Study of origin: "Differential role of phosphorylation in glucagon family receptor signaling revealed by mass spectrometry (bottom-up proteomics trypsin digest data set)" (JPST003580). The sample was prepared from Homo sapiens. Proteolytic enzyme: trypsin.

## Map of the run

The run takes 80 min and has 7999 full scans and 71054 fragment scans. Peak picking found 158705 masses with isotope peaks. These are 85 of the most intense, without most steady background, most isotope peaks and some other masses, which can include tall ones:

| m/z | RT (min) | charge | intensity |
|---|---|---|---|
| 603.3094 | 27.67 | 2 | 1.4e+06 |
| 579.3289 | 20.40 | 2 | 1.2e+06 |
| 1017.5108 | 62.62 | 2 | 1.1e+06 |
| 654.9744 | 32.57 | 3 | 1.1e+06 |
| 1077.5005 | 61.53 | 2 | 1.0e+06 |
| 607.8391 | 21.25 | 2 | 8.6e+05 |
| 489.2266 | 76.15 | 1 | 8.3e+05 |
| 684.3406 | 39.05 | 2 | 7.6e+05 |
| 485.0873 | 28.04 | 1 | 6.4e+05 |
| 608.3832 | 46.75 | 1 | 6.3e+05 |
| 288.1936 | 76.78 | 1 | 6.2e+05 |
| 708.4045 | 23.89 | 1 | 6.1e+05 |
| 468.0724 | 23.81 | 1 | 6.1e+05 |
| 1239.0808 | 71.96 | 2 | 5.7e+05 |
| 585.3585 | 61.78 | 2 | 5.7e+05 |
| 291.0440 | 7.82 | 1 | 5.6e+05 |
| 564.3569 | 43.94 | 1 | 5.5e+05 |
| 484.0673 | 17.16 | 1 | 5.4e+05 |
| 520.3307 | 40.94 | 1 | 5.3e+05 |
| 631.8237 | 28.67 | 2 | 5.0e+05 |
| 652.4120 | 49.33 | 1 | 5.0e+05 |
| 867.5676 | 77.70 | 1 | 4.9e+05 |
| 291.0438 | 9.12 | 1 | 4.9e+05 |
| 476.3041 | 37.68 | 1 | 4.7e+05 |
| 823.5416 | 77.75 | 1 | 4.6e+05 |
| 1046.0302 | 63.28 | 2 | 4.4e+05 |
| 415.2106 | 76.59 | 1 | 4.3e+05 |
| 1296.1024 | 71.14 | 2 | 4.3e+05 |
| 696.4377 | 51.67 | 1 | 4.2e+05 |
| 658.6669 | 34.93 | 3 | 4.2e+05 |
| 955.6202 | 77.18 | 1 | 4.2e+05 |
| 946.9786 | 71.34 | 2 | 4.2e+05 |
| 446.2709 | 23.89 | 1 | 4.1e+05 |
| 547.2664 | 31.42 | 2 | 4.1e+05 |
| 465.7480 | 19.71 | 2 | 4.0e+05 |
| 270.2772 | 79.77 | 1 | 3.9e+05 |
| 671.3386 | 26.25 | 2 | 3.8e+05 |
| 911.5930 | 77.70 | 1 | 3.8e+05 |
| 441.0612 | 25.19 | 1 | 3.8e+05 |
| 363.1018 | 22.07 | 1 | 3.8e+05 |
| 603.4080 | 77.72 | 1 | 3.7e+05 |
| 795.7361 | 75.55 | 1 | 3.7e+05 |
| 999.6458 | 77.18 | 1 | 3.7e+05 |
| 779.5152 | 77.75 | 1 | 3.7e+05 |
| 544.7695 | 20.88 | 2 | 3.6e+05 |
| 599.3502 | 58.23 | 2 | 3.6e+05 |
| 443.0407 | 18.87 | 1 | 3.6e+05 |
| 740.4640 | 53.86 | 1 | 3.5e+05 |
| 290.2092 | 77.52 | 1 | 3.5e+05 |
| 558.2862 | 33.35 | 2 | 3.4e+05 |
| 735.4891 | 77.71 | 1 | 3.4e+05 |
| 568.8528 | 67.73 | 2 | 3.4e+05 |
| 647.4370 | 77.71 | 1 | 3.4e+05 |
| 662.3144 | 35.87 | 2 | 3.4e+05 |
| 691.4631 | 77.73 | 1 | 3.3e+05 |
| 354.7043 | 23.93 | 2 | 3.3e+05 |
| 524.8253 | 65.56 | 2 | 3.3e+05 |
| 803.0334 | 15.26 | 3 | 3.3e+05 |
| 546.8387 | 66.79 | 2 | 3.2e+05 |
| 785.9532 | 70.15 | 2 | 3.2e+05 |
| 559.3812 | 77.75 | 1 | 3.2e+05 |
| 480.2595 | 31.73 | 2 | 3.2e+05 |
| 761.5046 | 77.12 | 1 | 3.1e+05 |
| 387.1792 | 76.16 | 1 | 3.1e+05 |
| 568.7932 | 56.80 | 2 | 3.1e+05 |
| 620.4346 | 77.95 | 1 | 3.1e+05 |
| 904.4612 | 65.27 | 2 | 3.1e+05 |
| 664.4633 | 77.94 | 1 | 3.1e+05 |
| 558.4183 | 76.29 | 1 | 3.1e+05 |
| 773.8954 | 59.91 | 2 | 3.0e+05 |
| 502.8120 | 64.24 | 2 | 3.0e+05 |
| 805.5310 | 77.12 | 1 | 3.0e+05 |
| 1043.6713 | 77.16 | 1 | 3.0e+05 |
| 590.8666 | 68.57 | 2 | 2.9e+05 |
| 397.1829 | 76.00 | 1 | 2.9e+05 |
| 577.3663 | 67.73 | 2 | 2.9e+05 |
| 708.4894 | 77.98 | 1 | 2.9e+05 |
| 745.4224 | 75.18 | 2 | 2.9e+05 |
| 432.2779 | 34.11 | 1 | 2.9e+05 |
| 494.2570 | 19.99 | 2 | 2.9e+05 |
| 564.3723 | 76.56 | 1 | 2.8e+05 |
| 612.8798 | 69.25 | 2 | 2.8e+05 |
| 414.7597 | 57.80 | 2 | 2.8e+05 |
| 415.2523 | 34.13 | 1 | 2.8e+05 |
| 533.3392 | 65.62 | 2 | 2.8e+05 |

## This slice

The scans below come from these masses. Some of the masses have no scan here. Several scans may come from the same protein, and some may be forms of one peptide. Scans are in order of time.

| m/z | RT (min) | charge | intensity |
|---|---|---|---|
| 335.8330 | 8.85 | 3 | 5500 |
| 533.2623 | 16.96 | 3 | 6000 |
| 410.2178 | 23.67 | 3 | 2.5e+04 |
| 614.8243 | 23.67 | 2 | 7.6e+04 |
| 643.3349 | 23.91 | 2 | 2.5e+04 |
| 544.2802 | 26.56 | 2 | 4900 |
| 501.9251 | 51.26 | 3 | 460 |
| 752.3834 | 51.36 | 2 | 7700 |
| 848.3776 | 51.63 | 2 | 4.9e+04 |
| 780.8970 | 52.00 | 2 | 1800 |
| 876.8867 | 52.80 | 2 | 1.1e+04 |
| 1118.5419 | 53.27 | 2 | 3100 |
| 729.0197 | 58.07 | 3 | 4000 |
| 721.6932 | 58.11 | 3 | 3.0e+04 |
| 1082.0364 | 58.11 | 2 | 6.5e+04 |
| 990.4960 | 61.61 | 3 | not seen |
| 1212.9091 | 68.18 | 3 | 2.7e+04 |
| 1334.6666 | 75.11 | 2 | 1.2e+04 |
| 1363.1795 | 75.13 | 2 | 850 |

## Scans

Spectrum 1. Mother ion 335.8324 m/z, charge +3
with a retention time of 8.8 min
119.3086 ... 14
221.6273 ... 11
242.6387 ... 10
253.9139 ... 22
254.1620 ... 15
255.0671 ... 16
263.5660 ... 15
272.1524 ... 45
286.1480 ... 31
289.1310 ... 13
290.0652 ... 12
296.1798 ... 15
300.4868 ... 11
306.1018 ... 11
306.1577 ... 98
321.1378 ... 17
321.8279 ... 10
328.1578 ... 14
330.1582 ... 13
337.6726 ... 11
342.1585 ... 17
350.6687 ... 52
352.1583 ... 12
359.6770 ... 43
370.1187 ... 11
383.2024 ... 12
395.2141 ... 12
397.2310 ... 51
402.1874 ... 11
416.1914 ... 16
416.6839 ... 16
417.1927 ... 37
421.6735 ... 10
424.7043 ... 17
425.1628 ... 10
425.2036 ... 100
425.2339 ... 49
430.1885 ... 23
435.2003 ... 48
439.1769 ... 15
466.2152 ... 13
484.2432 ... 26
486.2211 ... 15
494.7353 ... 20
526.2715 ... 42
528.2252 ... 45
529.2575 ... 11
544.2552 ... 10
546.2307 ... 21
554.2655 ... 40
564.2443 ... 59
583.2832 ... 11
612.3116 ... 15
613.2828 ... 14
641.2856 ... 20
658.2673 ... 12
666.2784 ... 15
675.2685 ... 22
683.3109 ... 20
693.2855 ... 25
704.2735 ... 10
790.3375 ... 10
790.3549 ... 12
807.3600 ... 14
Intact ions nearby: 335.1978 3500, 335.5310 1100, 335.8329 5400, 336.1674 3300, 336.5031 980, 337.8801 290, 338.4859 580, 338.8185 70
Proposed peptide: RREEEMR [0.99]
Protein: Non-POU domain-containing octamer-binding protein (NONO, Q15233)
Interpreted peaks: 425.2036 (y_6(2+)), 306.1577 (y_2), 564.2443 (y_4), 350.6687 (b_5(2+)), 425.2339 (b_3-NH3), 435.2003 (y_3), 554.2655 (b_4-NH3), 417.1927 (y_3-H2O), 286.1480 (b_4(2+)), 693.2855 (y_5), 675.2685 (y_5-H2O), 546.2307 (y_4-H2O), 683.3109 (b_5-NH3), 342.1585 (b_5-NH3(2+)), 416.1914 (b_6(2+)), 416.6839 (y_6-NH3(2+)), 296.1798 (b_2-NH3), 330.1582 (parent-NH3(3+)), 289.1310 (y_2-NH3), 221.6273 (b_3(2+))

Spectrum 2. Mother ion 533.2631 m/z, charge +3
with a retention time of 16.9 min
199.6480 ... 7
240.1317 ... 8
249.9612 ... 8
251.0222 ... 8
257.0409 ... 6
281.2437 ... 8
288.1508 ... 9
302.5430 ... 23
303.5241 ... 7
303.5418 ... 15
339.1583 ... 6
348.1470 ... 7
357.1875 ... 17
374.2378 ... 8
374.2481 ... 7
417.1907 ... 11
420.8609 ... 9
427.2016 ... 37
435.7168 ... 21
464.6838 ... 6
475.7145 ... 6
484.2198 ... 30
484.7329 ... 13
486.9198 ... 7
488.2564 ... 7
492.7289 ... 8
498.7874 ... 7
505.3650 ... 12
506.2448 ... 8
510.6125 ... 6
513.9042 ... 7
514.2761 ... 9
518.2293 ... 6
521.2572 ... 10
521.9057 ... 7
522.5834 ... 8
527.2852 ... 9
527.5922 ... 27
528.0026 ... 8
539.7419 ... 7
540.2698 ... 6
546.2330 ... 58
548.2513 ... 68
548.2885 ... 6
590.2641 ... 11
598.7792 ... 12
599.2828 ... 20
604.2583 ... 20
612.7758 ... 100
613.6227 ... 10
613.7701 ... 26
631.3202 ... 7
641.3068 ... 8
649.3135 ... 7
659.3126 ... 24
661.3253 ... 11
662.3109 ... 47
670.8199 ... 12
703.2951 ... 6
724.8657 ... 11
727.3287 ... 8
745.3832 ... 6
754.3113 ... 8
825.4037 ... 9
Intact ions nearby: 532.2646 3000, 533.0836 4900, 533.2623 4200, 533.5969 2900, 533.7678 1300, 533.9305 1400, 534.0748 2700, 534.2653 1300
Proposed peptide: RMEELH[+57.0215]NQEVQK [0.90]
Protein: Non-POU domain-containing octamer-binding protein (NONO, Q15233)
Interpreted peaks: 612.7758 (b_9(2+)), 548.2513 (b_8(2+)), 546.2330 (b_4), 662.3109 (b_10(2+)), 427.2016 (b_6(2+)), 484.2198 (b_7(2+)), 527.5922 (parent-NH3(3+)), 659.3126 (b_5), 604.2583 (b_9-NH3(2+)), 417.1907 (b_3), 288.1508 (b_2), 641.3068 (b_5-H2O), 374.2378 (y_3), 539.7419 (b_8-NH3(2+)), 631.3202 (a_5), 475.7145 (b_7-NH3(2+)), 745.3832 (y_6)

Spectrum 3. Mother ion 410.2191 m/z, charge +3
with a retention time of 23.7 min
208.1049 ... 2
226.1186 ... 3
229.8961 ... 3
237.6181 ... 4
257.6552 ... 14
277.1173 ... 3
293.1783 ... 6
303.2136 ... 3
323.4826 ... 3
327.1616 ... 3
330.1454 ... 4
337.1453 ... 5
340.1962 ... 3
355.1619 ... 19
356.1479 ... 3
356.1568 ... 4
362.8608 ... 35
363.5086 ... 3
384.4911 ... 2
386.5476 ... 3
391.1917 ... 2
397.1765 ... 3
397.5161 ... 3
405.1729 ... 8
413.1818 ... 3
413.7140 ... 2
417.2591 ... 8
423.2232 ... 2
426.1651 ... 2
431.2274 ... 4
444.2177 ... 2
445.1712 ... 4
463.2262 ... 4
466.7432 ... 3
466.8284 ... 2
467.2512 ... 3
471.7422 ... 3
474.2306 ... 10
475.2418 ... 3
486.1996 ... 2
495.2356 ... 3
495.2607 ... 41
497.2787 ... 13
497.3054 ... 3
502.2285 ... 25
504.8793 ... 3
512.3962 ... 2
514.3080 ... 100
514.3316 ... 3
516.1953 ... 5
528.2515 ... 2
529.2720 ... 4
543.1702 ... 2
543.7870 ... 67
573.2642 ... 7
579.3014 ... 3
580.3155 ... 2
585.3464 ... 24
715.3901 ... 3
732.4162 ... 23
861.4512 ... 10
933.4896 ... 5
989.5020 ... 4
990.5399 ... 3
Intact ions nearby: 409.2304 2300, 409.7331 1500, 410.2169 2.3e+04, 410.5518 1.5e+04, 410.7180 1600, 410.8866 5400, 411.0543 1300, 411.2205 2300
Proposed peptide: AAPGAEFAPNKR [0.99]
Protein: Non-POU domain-containing octamer-binding protein (NONO, Q15233)
Interpreted peaks: 514.3080 (y_4), 543.7870 (y_10(2+)), 495.2607 (y_9(2+)), 362.8608 (y_10(3+)), 502.2285 (int(PGAEF)), 585.3464 (y_5), 732.4162 (y_6), 355.1619 (int(PGAE)), 257.6552 (y_4(2+)), 497.2787 (y_4-NH3), 861.4512 (y_7), 405.1729 (int(GAEF)), 417.2591 (y_3), 573.2642 (int(PGAEFA)), 293.1783 (y_5(2+)), 431.2274 (y_7(2+)), 989.5020 (y_9), 277.1173 (int(EF)), 226.1186 (int(APG)), 303.2136 (y_2), 340.1962 (int(PNK)), 466.7432 (y_8(2+)), 579.3014 (y_11(2+)), 715.3901 (y_6-NH3)

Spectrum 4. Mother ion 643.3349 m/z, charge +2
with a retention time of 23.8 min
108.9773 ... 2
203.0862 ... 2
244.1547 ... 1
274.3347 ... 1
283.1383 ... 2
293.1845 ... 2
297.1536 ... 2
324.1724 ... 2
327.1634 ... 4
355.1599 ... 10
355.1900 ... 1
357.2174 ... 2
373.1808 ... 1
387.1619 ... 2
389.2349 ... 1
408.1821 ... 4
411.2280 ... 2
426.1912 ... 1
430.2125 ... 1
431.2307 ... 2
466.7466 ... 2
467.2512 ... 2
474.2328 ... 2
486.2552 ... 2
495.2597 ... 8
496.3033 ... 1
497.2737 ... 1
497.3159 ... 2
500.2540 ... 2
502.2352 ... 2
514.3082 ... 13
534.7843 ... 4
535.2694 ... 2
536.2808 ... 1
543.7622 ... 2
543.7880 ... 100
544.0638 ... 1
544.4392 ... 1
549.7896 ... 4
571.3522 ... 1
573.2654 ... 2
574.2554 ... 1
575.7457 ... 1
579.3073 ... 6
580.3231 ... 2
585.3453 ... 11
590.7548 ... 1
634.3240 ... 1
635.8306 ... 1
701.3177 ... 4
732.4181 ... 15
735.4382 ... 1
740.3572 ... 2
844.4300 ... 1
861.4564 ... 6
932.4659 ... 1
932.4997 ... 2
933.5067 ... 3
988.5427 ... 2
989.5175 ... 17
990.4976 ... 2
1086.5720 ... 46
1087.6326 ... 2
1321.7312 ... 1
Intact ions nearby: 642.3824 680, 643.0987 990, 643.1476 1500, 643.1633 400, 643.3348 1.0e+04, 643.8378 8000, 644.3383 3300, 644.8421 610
Proposed peptide: unidentified

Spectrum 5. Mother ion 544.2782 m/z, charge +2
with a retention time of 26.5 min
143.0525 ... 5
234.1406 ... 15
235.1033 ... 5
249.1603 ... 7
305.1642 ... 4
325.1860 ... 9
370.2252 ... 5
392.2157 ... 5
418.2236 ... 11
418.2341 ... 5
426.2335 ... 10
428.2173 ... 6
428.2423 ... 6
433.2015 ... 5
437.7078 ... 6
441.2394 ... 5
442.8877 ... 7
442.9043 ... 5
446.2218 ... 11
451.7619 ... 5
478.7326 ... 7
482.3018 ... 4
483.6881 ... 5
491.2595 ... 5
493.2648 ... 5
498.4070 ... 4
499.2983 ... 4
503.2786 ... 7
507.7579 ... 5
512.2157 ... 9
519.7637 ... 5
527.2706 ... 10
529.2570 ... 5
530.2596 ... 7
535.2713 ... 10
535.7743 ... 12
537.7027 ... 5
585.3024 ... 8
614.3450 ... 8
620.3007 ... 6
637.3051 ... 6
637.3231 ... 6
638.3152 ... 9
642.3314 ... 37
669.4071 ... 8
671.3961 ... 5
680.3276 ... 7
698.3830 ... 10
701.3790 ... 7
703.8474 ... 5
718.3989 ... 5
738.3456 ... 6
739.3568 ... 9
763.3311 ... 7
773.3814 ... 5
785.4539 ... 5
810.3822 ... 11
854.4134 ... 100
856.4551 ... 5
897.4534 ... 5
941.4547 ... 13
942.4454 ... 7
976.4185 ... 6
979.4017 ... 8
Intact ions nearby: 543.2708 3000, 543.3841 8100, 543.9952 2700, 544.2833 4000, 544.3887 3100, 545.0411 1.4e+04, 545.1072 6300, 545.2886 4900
Proposed peptide: unassigned

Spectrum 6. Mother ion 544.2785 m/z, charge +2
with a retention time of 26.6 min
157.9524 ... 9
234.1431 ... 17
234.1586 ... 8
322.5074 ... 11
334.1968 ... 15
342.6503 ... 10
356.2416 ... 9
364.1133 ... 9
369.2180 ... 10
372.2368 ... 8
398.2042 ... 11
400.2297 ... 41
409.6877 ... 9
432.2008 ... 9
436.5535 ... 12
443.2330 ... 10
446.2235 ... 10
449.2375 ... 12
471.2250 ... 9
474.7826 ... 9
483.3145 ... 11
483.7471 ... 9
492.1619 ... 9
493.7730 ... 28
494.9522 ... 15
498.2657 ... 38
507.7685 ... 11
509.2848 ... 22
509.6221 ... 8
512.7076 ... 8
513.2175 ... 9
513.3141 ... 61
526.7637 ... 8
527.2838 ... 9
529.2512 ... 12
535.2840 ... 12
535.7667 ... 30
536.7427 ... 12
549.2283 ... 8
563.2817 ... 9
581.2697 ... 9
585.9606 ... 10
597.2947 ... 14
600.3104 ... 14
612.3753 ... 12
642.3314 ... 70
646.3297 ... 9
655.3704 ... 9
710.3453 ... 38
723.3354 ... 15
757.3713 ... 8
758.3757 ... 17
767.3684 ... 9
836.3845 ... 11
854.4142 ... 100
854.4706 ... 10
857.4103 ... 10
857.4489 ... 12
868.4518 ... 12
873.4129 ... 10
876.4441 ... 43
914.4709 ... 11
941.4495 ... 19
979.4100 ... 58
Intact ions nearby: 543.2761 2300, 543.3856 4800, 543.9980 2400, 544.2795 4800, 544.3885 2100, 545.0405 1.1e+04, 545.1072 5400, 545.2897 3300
Proposed peptide: no peptide assigned

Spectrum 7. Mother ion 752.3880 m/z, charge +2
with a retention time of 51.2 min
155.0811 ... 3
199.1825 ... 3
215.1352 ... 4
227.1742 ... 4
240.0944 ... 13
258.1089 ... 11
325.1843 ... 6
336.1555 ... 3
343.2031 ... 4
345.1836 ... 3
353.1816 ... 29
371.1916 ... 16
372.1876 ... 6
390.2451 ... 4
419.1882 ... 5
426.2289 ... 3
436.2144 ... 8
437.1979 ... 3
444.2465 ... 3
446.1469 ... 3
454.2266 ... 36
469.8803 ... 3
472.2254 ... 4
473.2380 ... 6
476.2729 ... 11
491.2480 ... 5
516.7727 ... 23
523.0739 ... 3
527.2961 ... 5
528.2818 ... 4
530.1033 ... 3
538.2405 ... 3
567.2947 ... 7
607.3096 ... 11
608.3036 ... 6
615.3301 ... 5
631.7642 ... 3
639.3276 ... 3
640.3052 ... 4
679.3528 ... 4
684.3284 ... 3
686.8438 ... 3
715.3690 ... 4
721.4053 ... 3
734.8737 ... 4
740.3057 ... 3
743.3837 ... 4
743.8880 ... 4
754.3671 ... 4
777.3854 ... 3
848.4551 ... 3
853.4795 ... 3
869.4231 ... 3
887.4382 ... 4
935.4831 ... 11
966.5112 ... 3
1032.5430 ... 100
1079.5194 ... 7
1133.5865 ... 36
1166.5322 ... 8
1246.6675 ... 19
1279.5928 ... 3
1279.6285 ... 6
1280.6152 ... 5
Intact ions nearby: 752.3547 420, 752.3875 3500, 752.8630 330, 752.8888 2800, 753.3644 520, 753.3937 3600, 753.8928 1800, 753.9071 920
Proposed peptide: EQLTPSQIMSLEK [0.99]
Protein: Transcription factor A, mitochondrial (TFAM, Q00059)
Interpreted peaks: 1032.5430 (y_9), 454.2266 (b_4-H2O), 1133.5865 (y_10), 353.1816 (b_3-H2O), 516.7727 (y_9(2+)), 1246.6675 (y_11), 371.1916 (b_3), 240.0944 (b_2-H2O), 935.4831 (y_8), 258.1089 (b_2), 476.2729 (y_4), 607.3096 (y_5), 567.2947 (y_10(2+)), 615.3301 (y_11-NH3(2+)), 743.8880 (parent-NH3(2+)), 679.3528 (y_12-NH3(2+)), 343.2031 (a_3), 743.3837 (parent-H2O(2+)), 848.4551 (y_7)

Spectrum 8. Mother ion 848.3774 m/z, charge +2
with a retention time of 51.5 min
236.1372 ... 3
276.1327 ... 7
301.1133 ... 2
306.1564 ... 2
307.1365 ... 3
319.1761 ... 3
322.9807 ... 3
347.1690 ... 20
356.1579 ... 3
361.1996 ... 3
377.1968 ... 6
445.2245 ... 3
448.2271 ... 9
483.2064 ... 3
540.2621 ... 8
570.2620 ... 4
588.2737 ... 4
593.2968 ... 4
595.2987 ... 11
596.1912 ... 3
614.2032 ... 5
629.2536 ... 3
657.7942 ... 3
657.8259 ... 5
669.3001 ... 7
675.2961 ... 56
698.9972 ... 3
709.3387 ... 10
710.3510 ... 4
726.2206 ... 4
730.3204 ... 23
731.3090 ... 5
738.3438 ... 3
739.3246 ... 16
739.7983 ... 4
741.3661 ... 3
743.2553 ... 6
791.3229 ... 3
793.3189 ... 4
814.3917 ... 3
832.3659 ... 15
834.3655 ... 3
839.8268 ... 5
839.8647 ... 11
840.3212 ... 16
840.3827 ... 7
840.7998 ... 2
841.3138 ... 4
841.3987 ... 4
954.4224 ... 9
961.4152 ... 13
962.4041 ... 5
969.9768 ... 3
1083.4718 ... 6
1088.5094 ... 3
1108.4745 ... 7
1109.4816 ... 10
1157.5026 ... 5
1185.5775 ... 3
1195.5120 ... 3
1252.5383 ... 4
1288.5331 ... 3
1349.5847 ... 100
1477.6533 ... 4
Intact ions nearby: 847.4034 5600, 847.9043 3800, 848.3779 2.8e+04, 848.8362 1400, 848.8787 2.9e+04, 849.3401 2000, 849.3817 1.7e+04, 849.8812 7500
Proposed peptide: FAQPGSFEYEYAMR [0.99]
Protein: Non-POU domain-containing octamer-binding protein (NONO, Q15233)
Interpreted peaks: 1349.5847 (y_11), 675.2961 (y_11(2+)), 730.3204 (y_12-H2O(2+)), 347.1690 (b_3), 739.3246 (y_12(2+)), 832.3659 (y_6), 961.4152 (y_7), 839.8647 (parent-NH3(2+)), 1109.4816 (y_8 M+1), 540.2621 (y_4), 669.3001 (y_5), 1108.4745 (y_8), 377.1968 (y_3), 1252.5383 (y_10), 570.2620 (b_6-H2O), 1477.6533 (y_12), 588.2737 (b_6), 1195.5120 (y_9), 319.1761 (a_3), 306.1564 (y_2)

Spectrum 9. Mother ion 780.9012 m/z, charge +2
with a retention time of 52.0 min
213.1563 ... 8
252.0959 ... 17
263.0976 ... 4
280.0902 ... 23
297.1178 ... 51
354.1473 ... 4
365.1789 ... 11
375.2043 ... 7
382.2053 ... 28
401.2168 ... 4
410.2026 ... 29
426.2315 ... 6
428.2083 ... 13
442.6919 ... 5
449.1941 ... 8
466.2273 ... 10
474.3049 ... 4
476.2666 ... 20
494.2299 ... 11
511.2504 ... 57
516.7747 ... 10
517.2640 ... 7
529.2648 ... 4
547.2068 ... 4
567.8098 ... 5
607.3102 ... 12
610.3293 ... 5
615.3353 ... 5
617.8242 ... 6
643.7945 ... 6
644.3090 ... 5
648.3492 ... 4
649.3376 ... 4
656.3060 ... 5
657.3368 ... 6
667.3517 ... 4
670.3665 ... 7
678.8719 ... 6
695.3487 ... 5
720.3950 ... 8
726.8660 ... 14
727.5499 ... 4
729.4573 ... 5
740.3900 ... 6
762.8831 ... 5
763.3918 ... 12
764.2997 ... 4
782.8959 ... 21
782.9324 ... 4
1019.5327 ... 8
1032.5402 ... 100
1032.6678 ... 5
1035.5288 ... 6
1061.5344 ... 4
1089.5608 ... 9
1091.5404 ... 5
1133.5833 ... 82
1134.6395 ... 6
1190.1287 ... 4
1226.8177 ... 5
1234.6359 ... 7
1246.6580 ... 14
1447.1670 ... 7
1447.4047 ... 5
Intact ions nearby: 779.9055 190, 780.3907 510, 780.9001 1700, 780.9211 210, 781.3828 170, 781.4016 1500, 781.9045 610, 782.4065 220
Proposed peptide: [+57.0215]-EQLTPSQIMSLEK [0.35]; E[+57.0215]QLTPSQIMSLEK [0.20]
Protein: Transcription factor A, mitochondrial (TFAM, Q00059), if the peptide is right
Interpreted peaks (first sequence): 1032.5402 (y_9), 1133.5833 (y_10), 511.2504 (b_4-H2O), 297.1178 (b_2-H2O), 410.2026 (b_3-H2O), 476.2666 (y_4), 1246.6580 (y_11), 428.2083 (b_3), 607.3102 (y_5), 516.7747 (y_9(2+)), 720.3950 (y_6), 426.2315 (int(PSQI)), 678.8719 (y_12-H2O(2+)), 695.3487 (b_6-H2O), 644.3090 (int(PSQIMS)), 615.3353 (y_11-NH3(2+)), 529.2648 (b_4)

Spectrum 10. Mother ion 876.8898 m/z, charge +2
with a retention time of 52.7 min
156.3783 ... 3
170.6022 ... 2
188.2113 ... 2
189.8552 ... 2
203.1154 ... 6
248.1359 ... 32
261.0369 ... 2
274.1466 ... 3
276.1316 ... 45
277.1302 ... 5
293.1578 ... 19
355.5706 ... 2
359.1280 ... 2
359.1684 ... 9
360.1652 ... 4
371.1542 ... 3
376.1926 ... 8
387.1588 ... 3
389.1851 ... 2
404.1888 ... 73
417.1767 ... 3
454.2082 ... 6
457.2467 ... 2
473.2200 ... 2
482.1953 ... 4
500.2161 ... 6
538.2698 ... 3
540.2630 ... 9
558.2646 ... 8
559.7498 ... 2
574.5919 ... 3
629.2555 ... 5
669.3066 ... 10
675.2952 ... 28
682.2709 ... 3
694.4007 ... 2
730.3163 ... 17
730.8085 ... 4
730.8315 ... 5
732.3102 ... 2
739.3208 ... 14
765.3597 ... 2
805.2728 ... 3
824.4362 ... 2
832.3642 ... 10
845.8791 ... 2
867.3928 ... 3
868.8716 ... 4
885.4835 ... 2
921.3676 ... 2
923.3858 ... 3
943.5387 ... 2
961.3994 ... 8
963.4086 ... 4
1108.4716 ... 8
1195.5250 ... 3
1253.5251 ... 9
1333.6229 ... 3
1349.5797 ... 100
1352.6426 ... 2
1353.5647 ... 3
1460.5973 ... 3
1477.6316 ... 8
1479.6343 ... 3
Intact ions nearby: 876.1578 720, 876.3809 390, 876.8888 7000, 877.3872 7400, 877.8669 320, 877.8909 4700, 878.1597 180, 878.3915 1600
Relative to scan 8, the neutral mass is about 57.02 Da heavier. Recurring here: that scan's y_6, y_7, y_8, y_9, y_11, y_11(2+), y_12 and y_12(2+). Shifted by that mass: that scan's b_3 to 404.1888.
Proposed peptide: [+57.0215]-FAQPGSFEYEYAMR [0.75]
Protein: Non-POU domain-containing octamer-binding protein (NONO, Q15233), if the peptide is right
Interpreted peaks: 1349.5797 (y_11), 404.1888 (b_3), 276.1316 (b_2), 248.1359 (a_2), 675.2952 (y_11(2+)), 730.3163 (y_12-H2O(2+)), 739.3208 (y_12(2+)), 669.3066 (y_5), 832.3642 (y_6), 540.2630 (y_4), 961.3994 (y_7), 1108.4716 (y_8), 1477.6316 (y_12), 376.1926 (a_3), 558.2646 (b_5), 360.1652 (y_3-NH3), 730.8085 (y_12-NH3(2+)), 1195.5250 (y_9), 1460.5973 (y_12-NH3), 387.1588 (b_3-NH3)

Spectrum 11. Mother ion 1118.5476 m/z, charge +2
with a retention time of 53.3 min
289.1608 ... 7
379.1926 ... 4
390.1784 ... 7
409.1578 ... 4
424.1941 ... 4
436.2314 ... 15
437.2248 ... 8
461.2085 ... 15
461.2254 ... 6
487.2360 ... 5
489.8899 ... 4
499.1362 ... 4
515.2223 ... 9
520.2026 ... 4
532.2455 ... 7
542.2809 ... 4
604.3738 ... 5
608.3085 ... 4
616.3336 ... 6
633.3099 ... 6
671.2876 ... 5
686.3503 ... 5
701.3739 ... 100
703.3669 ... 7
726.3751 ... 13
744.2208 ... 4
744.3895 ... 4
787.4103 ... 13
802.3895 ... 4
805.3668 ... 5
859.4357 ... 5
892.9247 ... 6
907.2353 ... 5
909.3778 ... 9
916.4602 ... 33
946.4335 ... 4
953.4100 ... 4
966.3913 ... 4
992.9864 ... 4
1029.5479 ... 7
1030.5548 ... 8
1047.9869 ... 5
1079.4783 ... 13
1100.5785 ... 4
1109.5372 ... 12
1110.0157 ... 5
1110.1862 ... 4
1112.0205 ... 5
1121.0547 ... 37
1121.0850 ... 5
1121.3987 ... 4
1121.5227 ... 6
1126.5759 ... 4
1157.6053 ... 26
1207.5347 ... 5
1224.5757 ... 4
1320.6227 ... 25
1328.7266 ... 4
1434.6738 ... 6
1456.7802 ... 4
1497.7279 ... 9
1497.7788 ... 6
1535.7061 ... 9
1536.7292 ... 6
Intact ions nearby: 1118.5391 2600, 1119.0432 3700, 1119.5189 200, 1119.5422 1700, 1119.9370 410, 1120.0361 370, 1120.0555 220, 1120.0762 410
Proposed peptide: [+57.0215]-FGQAATM[+15.9949]EGIGAIGGTPPAFNR [0.70]
Protein: Non-POU domain-containing octamer-binding protein (NONO, Q15233), if the peptide is right
Interpreted peaks: 701.3739 (y_6), 916.4602 (y_9), 1157.6053 (y_12), 1320.6227 (b_13), 436.2314 (y_3), 461.2085 (b_4), 1079.4783 (b_10), 1109.5372 (parent-H2O(2+)), 909.3778 (b_8), 515.2223 (b_5-NH3), 1535.7061 (b_16), 1030.5548 (y_10 M+1), 532.2455 (b_5), 1029.5479 (y_10), 289.1608 (y_2), 390.1784 (b_3), 1434.6738 (b_15), 633.3099 (b_6), 859.4357 (y_8), 1207.5347 (b_12), 1110.0157 (parent-NH3(2+)), 542.2809 (y_11-NH3(2+)), 802.3895 (y_16(2+)), 966.3913 (b_9), 1100.5785 (y_11), 1456.7802 (y_15)

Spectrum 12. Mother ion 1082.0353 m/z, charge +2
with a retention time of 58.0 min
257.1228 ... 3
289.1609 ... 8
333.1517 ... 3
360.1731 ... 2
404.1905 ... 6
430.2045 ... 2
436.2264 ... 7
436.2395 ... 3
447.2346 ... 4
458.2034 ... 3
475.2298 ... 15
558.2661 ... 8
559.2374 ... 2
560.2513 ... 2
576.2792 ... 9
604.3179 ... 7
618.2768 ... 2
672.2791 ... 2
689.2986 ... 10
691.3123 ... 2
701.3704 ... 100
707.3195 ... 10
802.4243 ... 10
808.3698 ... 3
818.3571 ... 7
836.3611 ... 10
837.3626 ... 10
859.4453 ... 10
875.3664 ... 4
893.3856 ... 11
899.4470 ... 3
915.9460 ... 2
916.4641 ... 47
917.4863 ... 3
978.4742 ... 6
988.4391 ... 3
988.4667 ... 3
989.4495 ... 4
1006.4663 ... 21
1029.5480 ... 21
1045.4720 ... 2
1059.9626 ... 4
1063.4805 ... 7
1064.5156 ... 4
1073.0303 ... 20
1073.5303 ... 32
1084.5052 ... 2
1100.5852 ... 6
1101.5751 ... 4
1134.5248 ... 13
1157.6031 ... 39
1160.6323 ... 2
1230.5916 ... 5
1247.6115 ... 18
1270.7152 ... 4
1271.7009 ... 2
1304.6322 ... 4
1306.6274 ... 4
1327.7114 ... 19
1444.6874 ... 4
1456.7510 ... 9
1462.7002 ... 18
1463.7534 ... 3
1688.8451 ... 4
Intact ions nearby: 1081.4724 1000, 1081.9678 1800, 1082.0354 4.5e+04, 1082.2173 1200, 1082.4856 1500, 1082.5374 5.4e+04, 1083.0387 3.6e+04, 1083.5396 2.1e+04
Proposed peptide: FGQAATMEGIGAIGGTPPAFNR [0.99]
Protein: Non-POU domain-containing octamer-binding protein (NONO, Q15233)
Interpreted peaks: 701.3704 (y_6), 916.4641 (y_9), 1157.6031 (y_12), 1073.5303 (parent-NH3(2+)), 1006.4663 (b_10), 1029.5480 (y_10), 1073.0303 (parent-H2O(2+)), 1327.7114 (y_14), 1462.7002 (b_16), 1247.6115 (b_13), 475.2298 (b_5), 1134.5248 (b_12), 893.3856 (b_9), 837.3626 (b_8 M+1), 836.3611 (b_8), 689.2986 (b_7-H2O), 707.3195 (b_7), 859.4453 (y_8), 802.4243 (y_7), 576.2792 (b_6), 1456.7510 (y_15), 289.1609 (y_2), 558.2661 (b_6-H2O), 604.3179 (y_5), 436.2264 (y_3), 1063.4805 (b_11), 818.3571 (b_8-H2O), 404.1905 (b_4), 1100.5852 (y_11), 978.4742 (a_10), 1230.5916 (b_13-NH3), 447.2346 (a_5), 1688.8451 (y_17), 1304.6322 (b_14), 989.4495 (b_10-NH3), 875.3664 (b_9-H2O), 1444.6874 (b_16-H2O), 988.4667 (b_10-H2O), 333.1517 (b_3), 808.3698 (a_8), 458.2034 (b_5-NH3), 899.4470 (y_9-NH3), 257.1228 (int(GQA)), 1045.4720 (b_11-H2O)

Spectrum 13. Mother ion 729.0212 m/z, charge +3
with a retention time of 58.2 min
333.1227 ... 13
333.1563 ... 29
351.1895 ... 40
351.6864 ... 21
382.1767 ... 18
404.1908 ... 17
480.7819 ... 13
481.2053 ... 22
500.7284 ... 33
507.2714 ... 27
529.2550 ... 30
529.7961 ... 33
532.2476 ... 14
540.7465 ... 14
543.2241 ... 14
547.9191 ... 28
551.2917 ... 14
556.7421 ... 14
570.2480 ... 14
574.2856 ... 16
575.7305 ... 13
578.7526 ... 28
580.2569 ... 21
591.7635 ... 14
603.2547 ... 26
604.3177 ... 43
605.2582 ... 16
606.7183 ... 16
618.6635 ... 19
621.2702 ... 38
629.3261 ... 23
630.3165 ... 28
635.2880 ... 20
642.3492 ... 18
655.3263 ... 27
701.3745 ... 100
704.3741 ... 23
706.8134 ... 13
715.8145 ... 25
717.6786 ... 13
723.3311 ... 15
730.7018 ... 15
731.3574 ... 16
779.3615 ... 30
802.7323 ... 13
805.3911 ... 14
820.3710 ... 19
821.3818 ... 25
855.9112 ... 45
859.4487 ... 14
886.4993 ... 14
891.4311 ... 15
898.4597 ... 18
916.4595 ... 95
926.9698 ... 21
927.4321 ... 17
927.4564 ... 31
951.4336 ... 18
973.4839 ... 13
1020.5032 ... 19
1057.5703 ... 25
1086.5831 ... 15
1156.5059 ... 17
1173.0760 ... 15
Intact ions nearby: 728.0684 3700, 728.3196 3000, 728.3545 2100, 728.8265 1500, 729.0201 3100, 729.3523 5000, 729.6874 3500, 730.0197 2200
Proposed peptide: FGQAATMEGIGAIGGTPPAFNR and a sodium ion in place of a proton (+21.982 Da), position not fixed by the fragments [0.40]
Protein: Non-POU domain-containing octamer-binding protein (NONO, Q15233), if the peptide is right
Interpreted peaks: 701.3745 (y_6), 916.4595 (y_9), 855.9112 (y_17(2+)), 604.3177 (y_5), 351.1895 (y_6(2+)), 333.1563 (b_3), 507.2714 (y_4), 926.9698 (y_19(2+)), 898.4597 (y_9-H2O), 1156.5059 (b_12), 404.1908 (b_4), 731.3574 (y_15-NH3(2+)), 723.3311 (parent-NH3(3+)), 891.4311 (y_18(2+)), 859.4487 (y_8), 805.3911 (y_16(2+))

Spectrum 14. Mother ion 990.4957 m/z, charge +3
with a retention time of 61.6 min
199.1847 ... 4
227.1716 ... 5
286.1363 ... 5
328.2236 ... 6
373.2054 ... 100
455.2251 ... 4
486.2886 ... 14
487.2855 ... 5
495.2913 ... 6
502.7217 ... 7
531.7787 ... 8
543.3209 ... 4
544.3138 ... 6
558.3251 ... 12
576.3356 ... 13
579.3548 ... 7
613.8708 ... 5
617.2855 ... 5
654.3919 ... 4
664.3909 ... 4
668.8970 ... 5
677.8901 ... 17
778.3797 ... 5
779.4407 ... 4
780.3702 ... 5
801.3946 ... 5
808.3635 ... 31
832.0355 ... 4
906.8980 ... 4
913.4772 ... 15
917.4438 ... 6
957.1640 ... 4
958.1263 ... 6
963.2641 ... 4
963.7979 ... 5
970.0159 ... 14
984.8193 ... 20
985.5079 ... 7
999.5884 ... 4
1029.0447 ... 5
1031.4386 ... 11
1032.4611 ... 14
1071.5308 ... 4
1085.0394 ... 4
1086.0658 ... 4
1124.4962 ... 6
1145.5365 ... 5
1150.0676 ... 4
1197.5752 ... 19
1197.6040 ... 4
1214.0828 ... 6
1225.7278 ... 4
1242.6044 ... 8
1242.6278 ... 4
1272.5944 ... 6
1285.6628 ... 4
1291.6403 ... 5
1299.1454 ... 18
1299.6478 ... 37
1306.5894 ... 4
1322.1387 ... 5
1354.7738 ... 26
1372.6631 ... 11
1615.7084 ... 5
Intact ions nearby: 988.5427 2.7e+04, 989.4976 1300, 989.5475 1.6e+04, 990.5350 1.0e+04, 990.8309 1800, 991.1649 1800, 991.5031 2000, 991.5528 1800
Proposed peptide: LLTTFPRPVTVEPMDQLDDEEGLPEK [0.90]
Protein: Non-POU domain-containing octamer-binding protein (NONO, Q15233)
Interpreted peaks: 373.2054 (y_3), 1299.6478 (b_23(2+) M+1), 808.3635 (y_14(2+)), 1354.7738 (b_12), 984.8193 (parent-NH3(3+)), 1197.5752 (y_21(2+)), 1299.1454 (b_23(2+)), 677.8901 (b_12(2+)), 913.4772 (b_16(2+)), 970.0159 (b_17(2+)), 486.2886 (y_4), 576.3356 (b_5), 558.3251 (b_5-H2O), 1031.4386 (y_9), 1242.6044 (b_22(2+)), 1272.5944 (y_11), 328.2236 (b_3), 1214.0828 (b_21(2+)), 801.3946 (y_7), 1615.7084 (y_14), 227.1716 (b_2), 668.8970 (b_12-H2O(2+)), 1225.7278 (b_11), 543.3209 (y_5), 1085.0394 (b_19(2+))

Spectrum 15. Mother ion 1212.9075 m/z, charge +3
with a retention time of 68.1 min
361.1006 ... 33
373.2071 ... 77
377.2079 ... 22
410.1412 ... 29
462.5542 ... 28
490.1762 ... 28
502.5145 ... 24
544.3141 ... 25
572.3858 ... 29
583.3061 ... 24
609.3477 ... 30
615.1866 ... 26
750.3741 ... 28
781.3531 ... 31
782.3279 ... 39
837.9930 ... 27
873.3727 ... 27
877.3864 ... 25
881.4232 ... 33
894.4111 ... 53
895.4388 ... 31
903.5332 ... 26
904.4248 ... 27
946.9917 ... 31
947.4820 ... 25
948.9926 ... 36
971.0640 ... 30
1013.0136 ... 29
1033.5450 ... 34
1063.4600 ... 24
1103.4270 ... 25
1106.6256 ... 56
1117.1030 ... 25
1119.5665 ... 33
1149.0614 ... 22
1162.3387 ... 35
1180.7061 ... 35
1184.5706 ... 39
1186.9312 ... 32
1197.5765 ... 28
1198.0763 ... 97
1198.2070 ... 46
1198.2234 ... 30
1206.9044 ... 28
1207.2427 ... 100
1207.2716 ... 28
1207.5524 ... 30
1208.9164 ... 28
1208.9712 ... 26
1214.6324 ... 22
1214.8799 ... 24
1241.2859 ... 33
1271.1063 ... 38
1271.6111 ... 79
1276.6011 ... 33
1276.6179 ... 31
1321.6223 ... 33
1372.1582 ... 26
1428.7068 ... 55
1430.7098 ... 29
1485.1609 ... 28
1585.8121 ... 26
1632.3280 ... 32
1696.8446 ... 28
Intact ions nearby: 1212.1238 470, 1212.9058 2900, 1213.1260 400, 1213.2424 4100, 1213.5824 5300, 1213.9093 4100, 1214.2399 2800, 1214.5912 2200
Relative to scan 14, this peptide measures about 667.24 Da heavier. The peaks in common include scan 14's y_3 and y_21(2+). Shifted by that mass: scan 14's b_2 to 894.4111 (b_8 here).
Proposed peptide: C[+57.0215]SEGSFLLTTFPRPVTVEPMDQLDDEEGLPEK [0.90]
Protein: Non-POU domain-containing octamer-binding protein (NONO, Q15233)
Interpreted peaks: 1207.2427 (parent-NH3(3+)), 1271.6111 (y_22(2+) M+1), 373.2071 (y_3), 1428.7068 (y_25(2+)), 894.4111 (b_8), 1271.1063 (y_22(2+)), 1321.6223 (y_23(2+)), 946.9917 (b_17(2+)), 1197.5765 (y_21(2+)), 1206.9044 (parent-H2O(3+)), 1372.1582 (y_24(2+)), 1149.0614 (y_20(2+))

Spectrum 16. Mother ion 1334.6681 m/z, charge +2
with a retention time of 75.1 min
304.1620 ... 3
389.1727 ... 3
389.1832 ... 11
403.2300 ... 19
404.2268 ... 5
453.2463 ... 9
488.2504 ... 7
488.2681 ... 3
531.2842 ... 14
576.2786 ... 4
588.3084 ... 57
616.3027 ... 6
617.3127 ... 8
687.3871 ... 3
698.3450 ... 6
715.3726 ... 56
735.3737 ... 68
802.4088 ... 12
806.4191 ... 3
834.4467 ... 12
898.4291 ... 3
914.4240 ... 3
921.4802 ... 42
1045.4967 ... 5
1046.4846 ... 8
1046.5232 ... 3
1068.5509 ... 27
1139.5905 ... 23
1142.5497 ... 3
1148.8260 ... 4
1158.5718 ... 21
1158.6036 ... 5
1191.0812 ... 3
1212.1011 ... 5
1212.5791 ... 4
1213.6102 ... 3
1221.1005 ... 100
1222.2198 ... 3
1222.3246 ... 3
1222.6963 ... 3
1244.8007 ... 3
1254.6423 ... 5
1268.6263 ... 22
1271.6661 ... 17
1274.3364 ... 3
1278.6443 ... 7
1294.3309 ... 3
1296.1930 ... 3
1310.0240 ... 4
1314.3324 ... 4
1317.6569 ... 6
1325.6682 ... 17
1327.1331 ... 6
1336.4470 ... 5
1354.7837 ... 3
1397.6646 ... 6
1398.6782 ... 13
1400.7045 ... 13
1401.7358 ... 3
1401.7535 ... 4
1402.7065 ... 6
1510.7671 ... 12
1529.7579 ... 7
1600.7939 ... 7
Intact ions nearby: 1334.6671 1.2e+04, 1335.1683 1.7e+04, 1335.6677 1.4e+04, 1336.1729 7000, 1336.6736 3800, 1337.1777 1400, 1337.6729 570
Proposed peptide: NLPQYVSNELLEEAFSVFGQVER [0.99]
Protein: Non-POU domain-containing octamer-binding protein (NONO, Q15233)
Interpreted peaks: 1221.1005 (y_21(2+)), 735.3737 (y_6), 588.3084 (y_5), 715.3726 (b_6), 921.4802 (y_8), 1068.5509 (y_9), 1139.5905 (y_10), 1268.6263 (y_11), 1158.5718 (b_10), 403.2300 (y_3), 1271.6661 (b_11), 1325.6682 (parent-H2O(2+)), 531.2842 (y_4), 1400.7045 (b_12), 1510.7671 (y_13), 834.4467 (y_7), 802.4088 (b_7), 389.1832 (int(PQY)), 453.2463 (b_4), 488.2504 (int(PQYV)), 1600.7939 (b_14), 1529.7579 (b_13), 616.3027 (b_5), 1397.6646 (y_12), 698.3450 (b_6-NH3), 1212.1011 (y_21-H2O(2+)), 1254.6423 (b_11-NH3), 1045.4967 (b_9), 1212.5791 (y_21-NH3(2+)), 898.4291 (b_8-H2O), 304.1620 (y_2), 687.3871 (a_6)

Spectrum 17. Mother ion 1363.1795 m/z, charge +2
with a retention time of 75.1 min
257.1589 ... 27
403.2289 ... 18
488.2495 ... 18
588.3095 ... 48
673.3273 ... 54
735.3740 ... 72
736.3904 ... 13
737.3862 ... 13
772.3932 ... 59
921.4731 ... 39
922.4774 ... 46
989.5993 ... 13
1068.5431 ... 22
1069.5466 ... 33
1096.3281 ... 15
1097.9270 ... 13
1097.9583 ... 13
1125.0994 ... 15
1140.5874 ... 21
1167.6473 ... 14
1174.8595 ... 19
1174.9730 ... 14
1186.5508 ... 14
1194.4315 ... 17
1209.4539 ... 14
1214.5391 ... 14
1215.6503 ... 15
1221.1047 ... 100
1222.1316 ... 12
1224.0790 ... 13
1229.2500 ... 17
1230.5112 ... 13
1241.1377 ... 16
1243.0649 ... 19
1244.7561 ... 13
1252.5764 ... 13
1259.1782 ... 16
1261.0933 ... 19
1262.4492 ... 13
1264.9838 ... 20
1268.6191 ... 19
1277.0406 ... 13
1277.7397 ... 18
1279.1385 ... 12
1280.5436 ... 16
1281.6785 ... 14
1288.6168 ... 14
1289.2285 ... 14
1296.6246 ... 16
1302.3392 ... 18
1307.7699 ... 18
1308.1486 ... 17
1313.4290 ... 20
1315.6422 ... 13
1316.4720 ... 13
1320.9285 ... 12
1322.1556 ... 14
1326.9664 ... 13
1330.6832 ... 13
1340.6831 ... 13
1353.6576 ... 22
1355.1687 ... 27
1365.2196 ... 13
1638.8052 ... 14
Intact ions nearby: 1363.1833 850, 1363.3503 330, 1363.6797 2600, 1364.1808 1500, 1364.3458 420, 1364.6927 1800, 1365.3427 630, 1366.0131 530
Proposed peptide: [+57.0215]-NLPQYVSNELLEEAFSVFGQVER [0.40]
Protein: Non-POU domain-containing octamer-binding protein (NONO, Q15233), if the peptide is right
Interpreted peaks: 1221.1047 (y_21(2+)), 735.3740 (y_6), 772.3932 (b_6), 673.3273 (b_5), 588.3095 (y_5), 921.4731 (y_8), 257.1589 (a_2), 1068.5431 (y_9), 1268.6191 (y_11), 403.2289 (y_3), 488.2495 (int(PQYV))

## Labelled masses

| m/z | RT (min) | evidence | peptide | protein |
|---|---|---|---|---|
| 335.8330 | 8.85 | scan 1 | RREEEMR | NONO |
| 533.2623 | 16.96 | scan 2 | RMEELH[+57.0215]NQEVQK | NONO |
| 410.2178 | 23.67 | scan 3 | AAPGAEFAPNKR | NONO |
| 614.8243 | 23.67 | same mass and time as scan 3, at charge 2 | AAPGAEFAPNKR | NONO |
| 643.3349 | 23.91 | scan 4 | unlabelled | - |
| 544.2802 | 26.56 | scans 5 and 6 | unlabelled | - |
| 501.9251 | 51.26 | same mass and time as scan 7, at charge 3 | EQLTPSQIMSLEK | TFAM |
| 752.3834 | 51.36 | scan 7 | EQLTPSQIMSLEK | TFAM |
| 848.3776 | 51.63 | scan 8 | FAQPGSFEYEYAMR | NONO |
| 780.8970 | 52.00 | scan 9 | [+57.0215]-EQLTPSQIMSLEK (only a guess) | TFAM, if the peptide is right |
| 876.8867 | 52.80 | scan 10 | [+57.0215]-FAQPGSFEYEYAMR (uncertain) | NONO, if the peptide is right |
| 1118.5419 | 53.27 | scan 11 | [+57.0215]-FGQAATM[+15.9949]EGIGAIGGTPPAFNR (uncertain) | NONO, if the peptide is right |
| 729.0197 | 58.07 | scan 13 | FGQAATMEGIGAIGGTPPAFNR with a sodium ion in place of a proton (+21.982 Da); the site is not settled (only a guess) | NONO, if the peptide is right |
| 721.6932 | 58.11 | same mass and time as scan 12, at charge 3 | FGQAATMEGIGAIGGTPPAFNR | NONO |
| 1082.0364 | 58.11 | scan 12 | FGQAATMEGIGAIGGTPPAFNR | NONO |
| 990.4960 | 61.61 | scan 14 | LLTTFPRPVTVEPMDQLDDEEGLPEK | NONO |
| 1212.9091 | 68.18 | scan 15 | C[+57.0215]SEGSFLLTTFPRPVTVEPMDQLDDEEGLPEK | NONO |
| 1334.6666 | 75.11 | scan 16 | NLPQYVSNELLEEAFSVFGQVER | NONO |
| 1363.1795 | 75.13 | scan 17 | [+57.0215]-NLPQYVSNELLEEAFSVFGQVER (only a guess) | NONO, if the peptide is right |

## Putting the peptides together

- Scans 1, 2, 3, 8, 12, 14, 15 and 16: 8 peptides of Non-POU domain-containing octamer-binding protein (NONO, Q15233). These scans cover residues 154-176, 208-239, 257-270, 325-336, 350-356 and 435-468 of its 471 residues. Scans 10, 11, 13 and 17 may belong here too.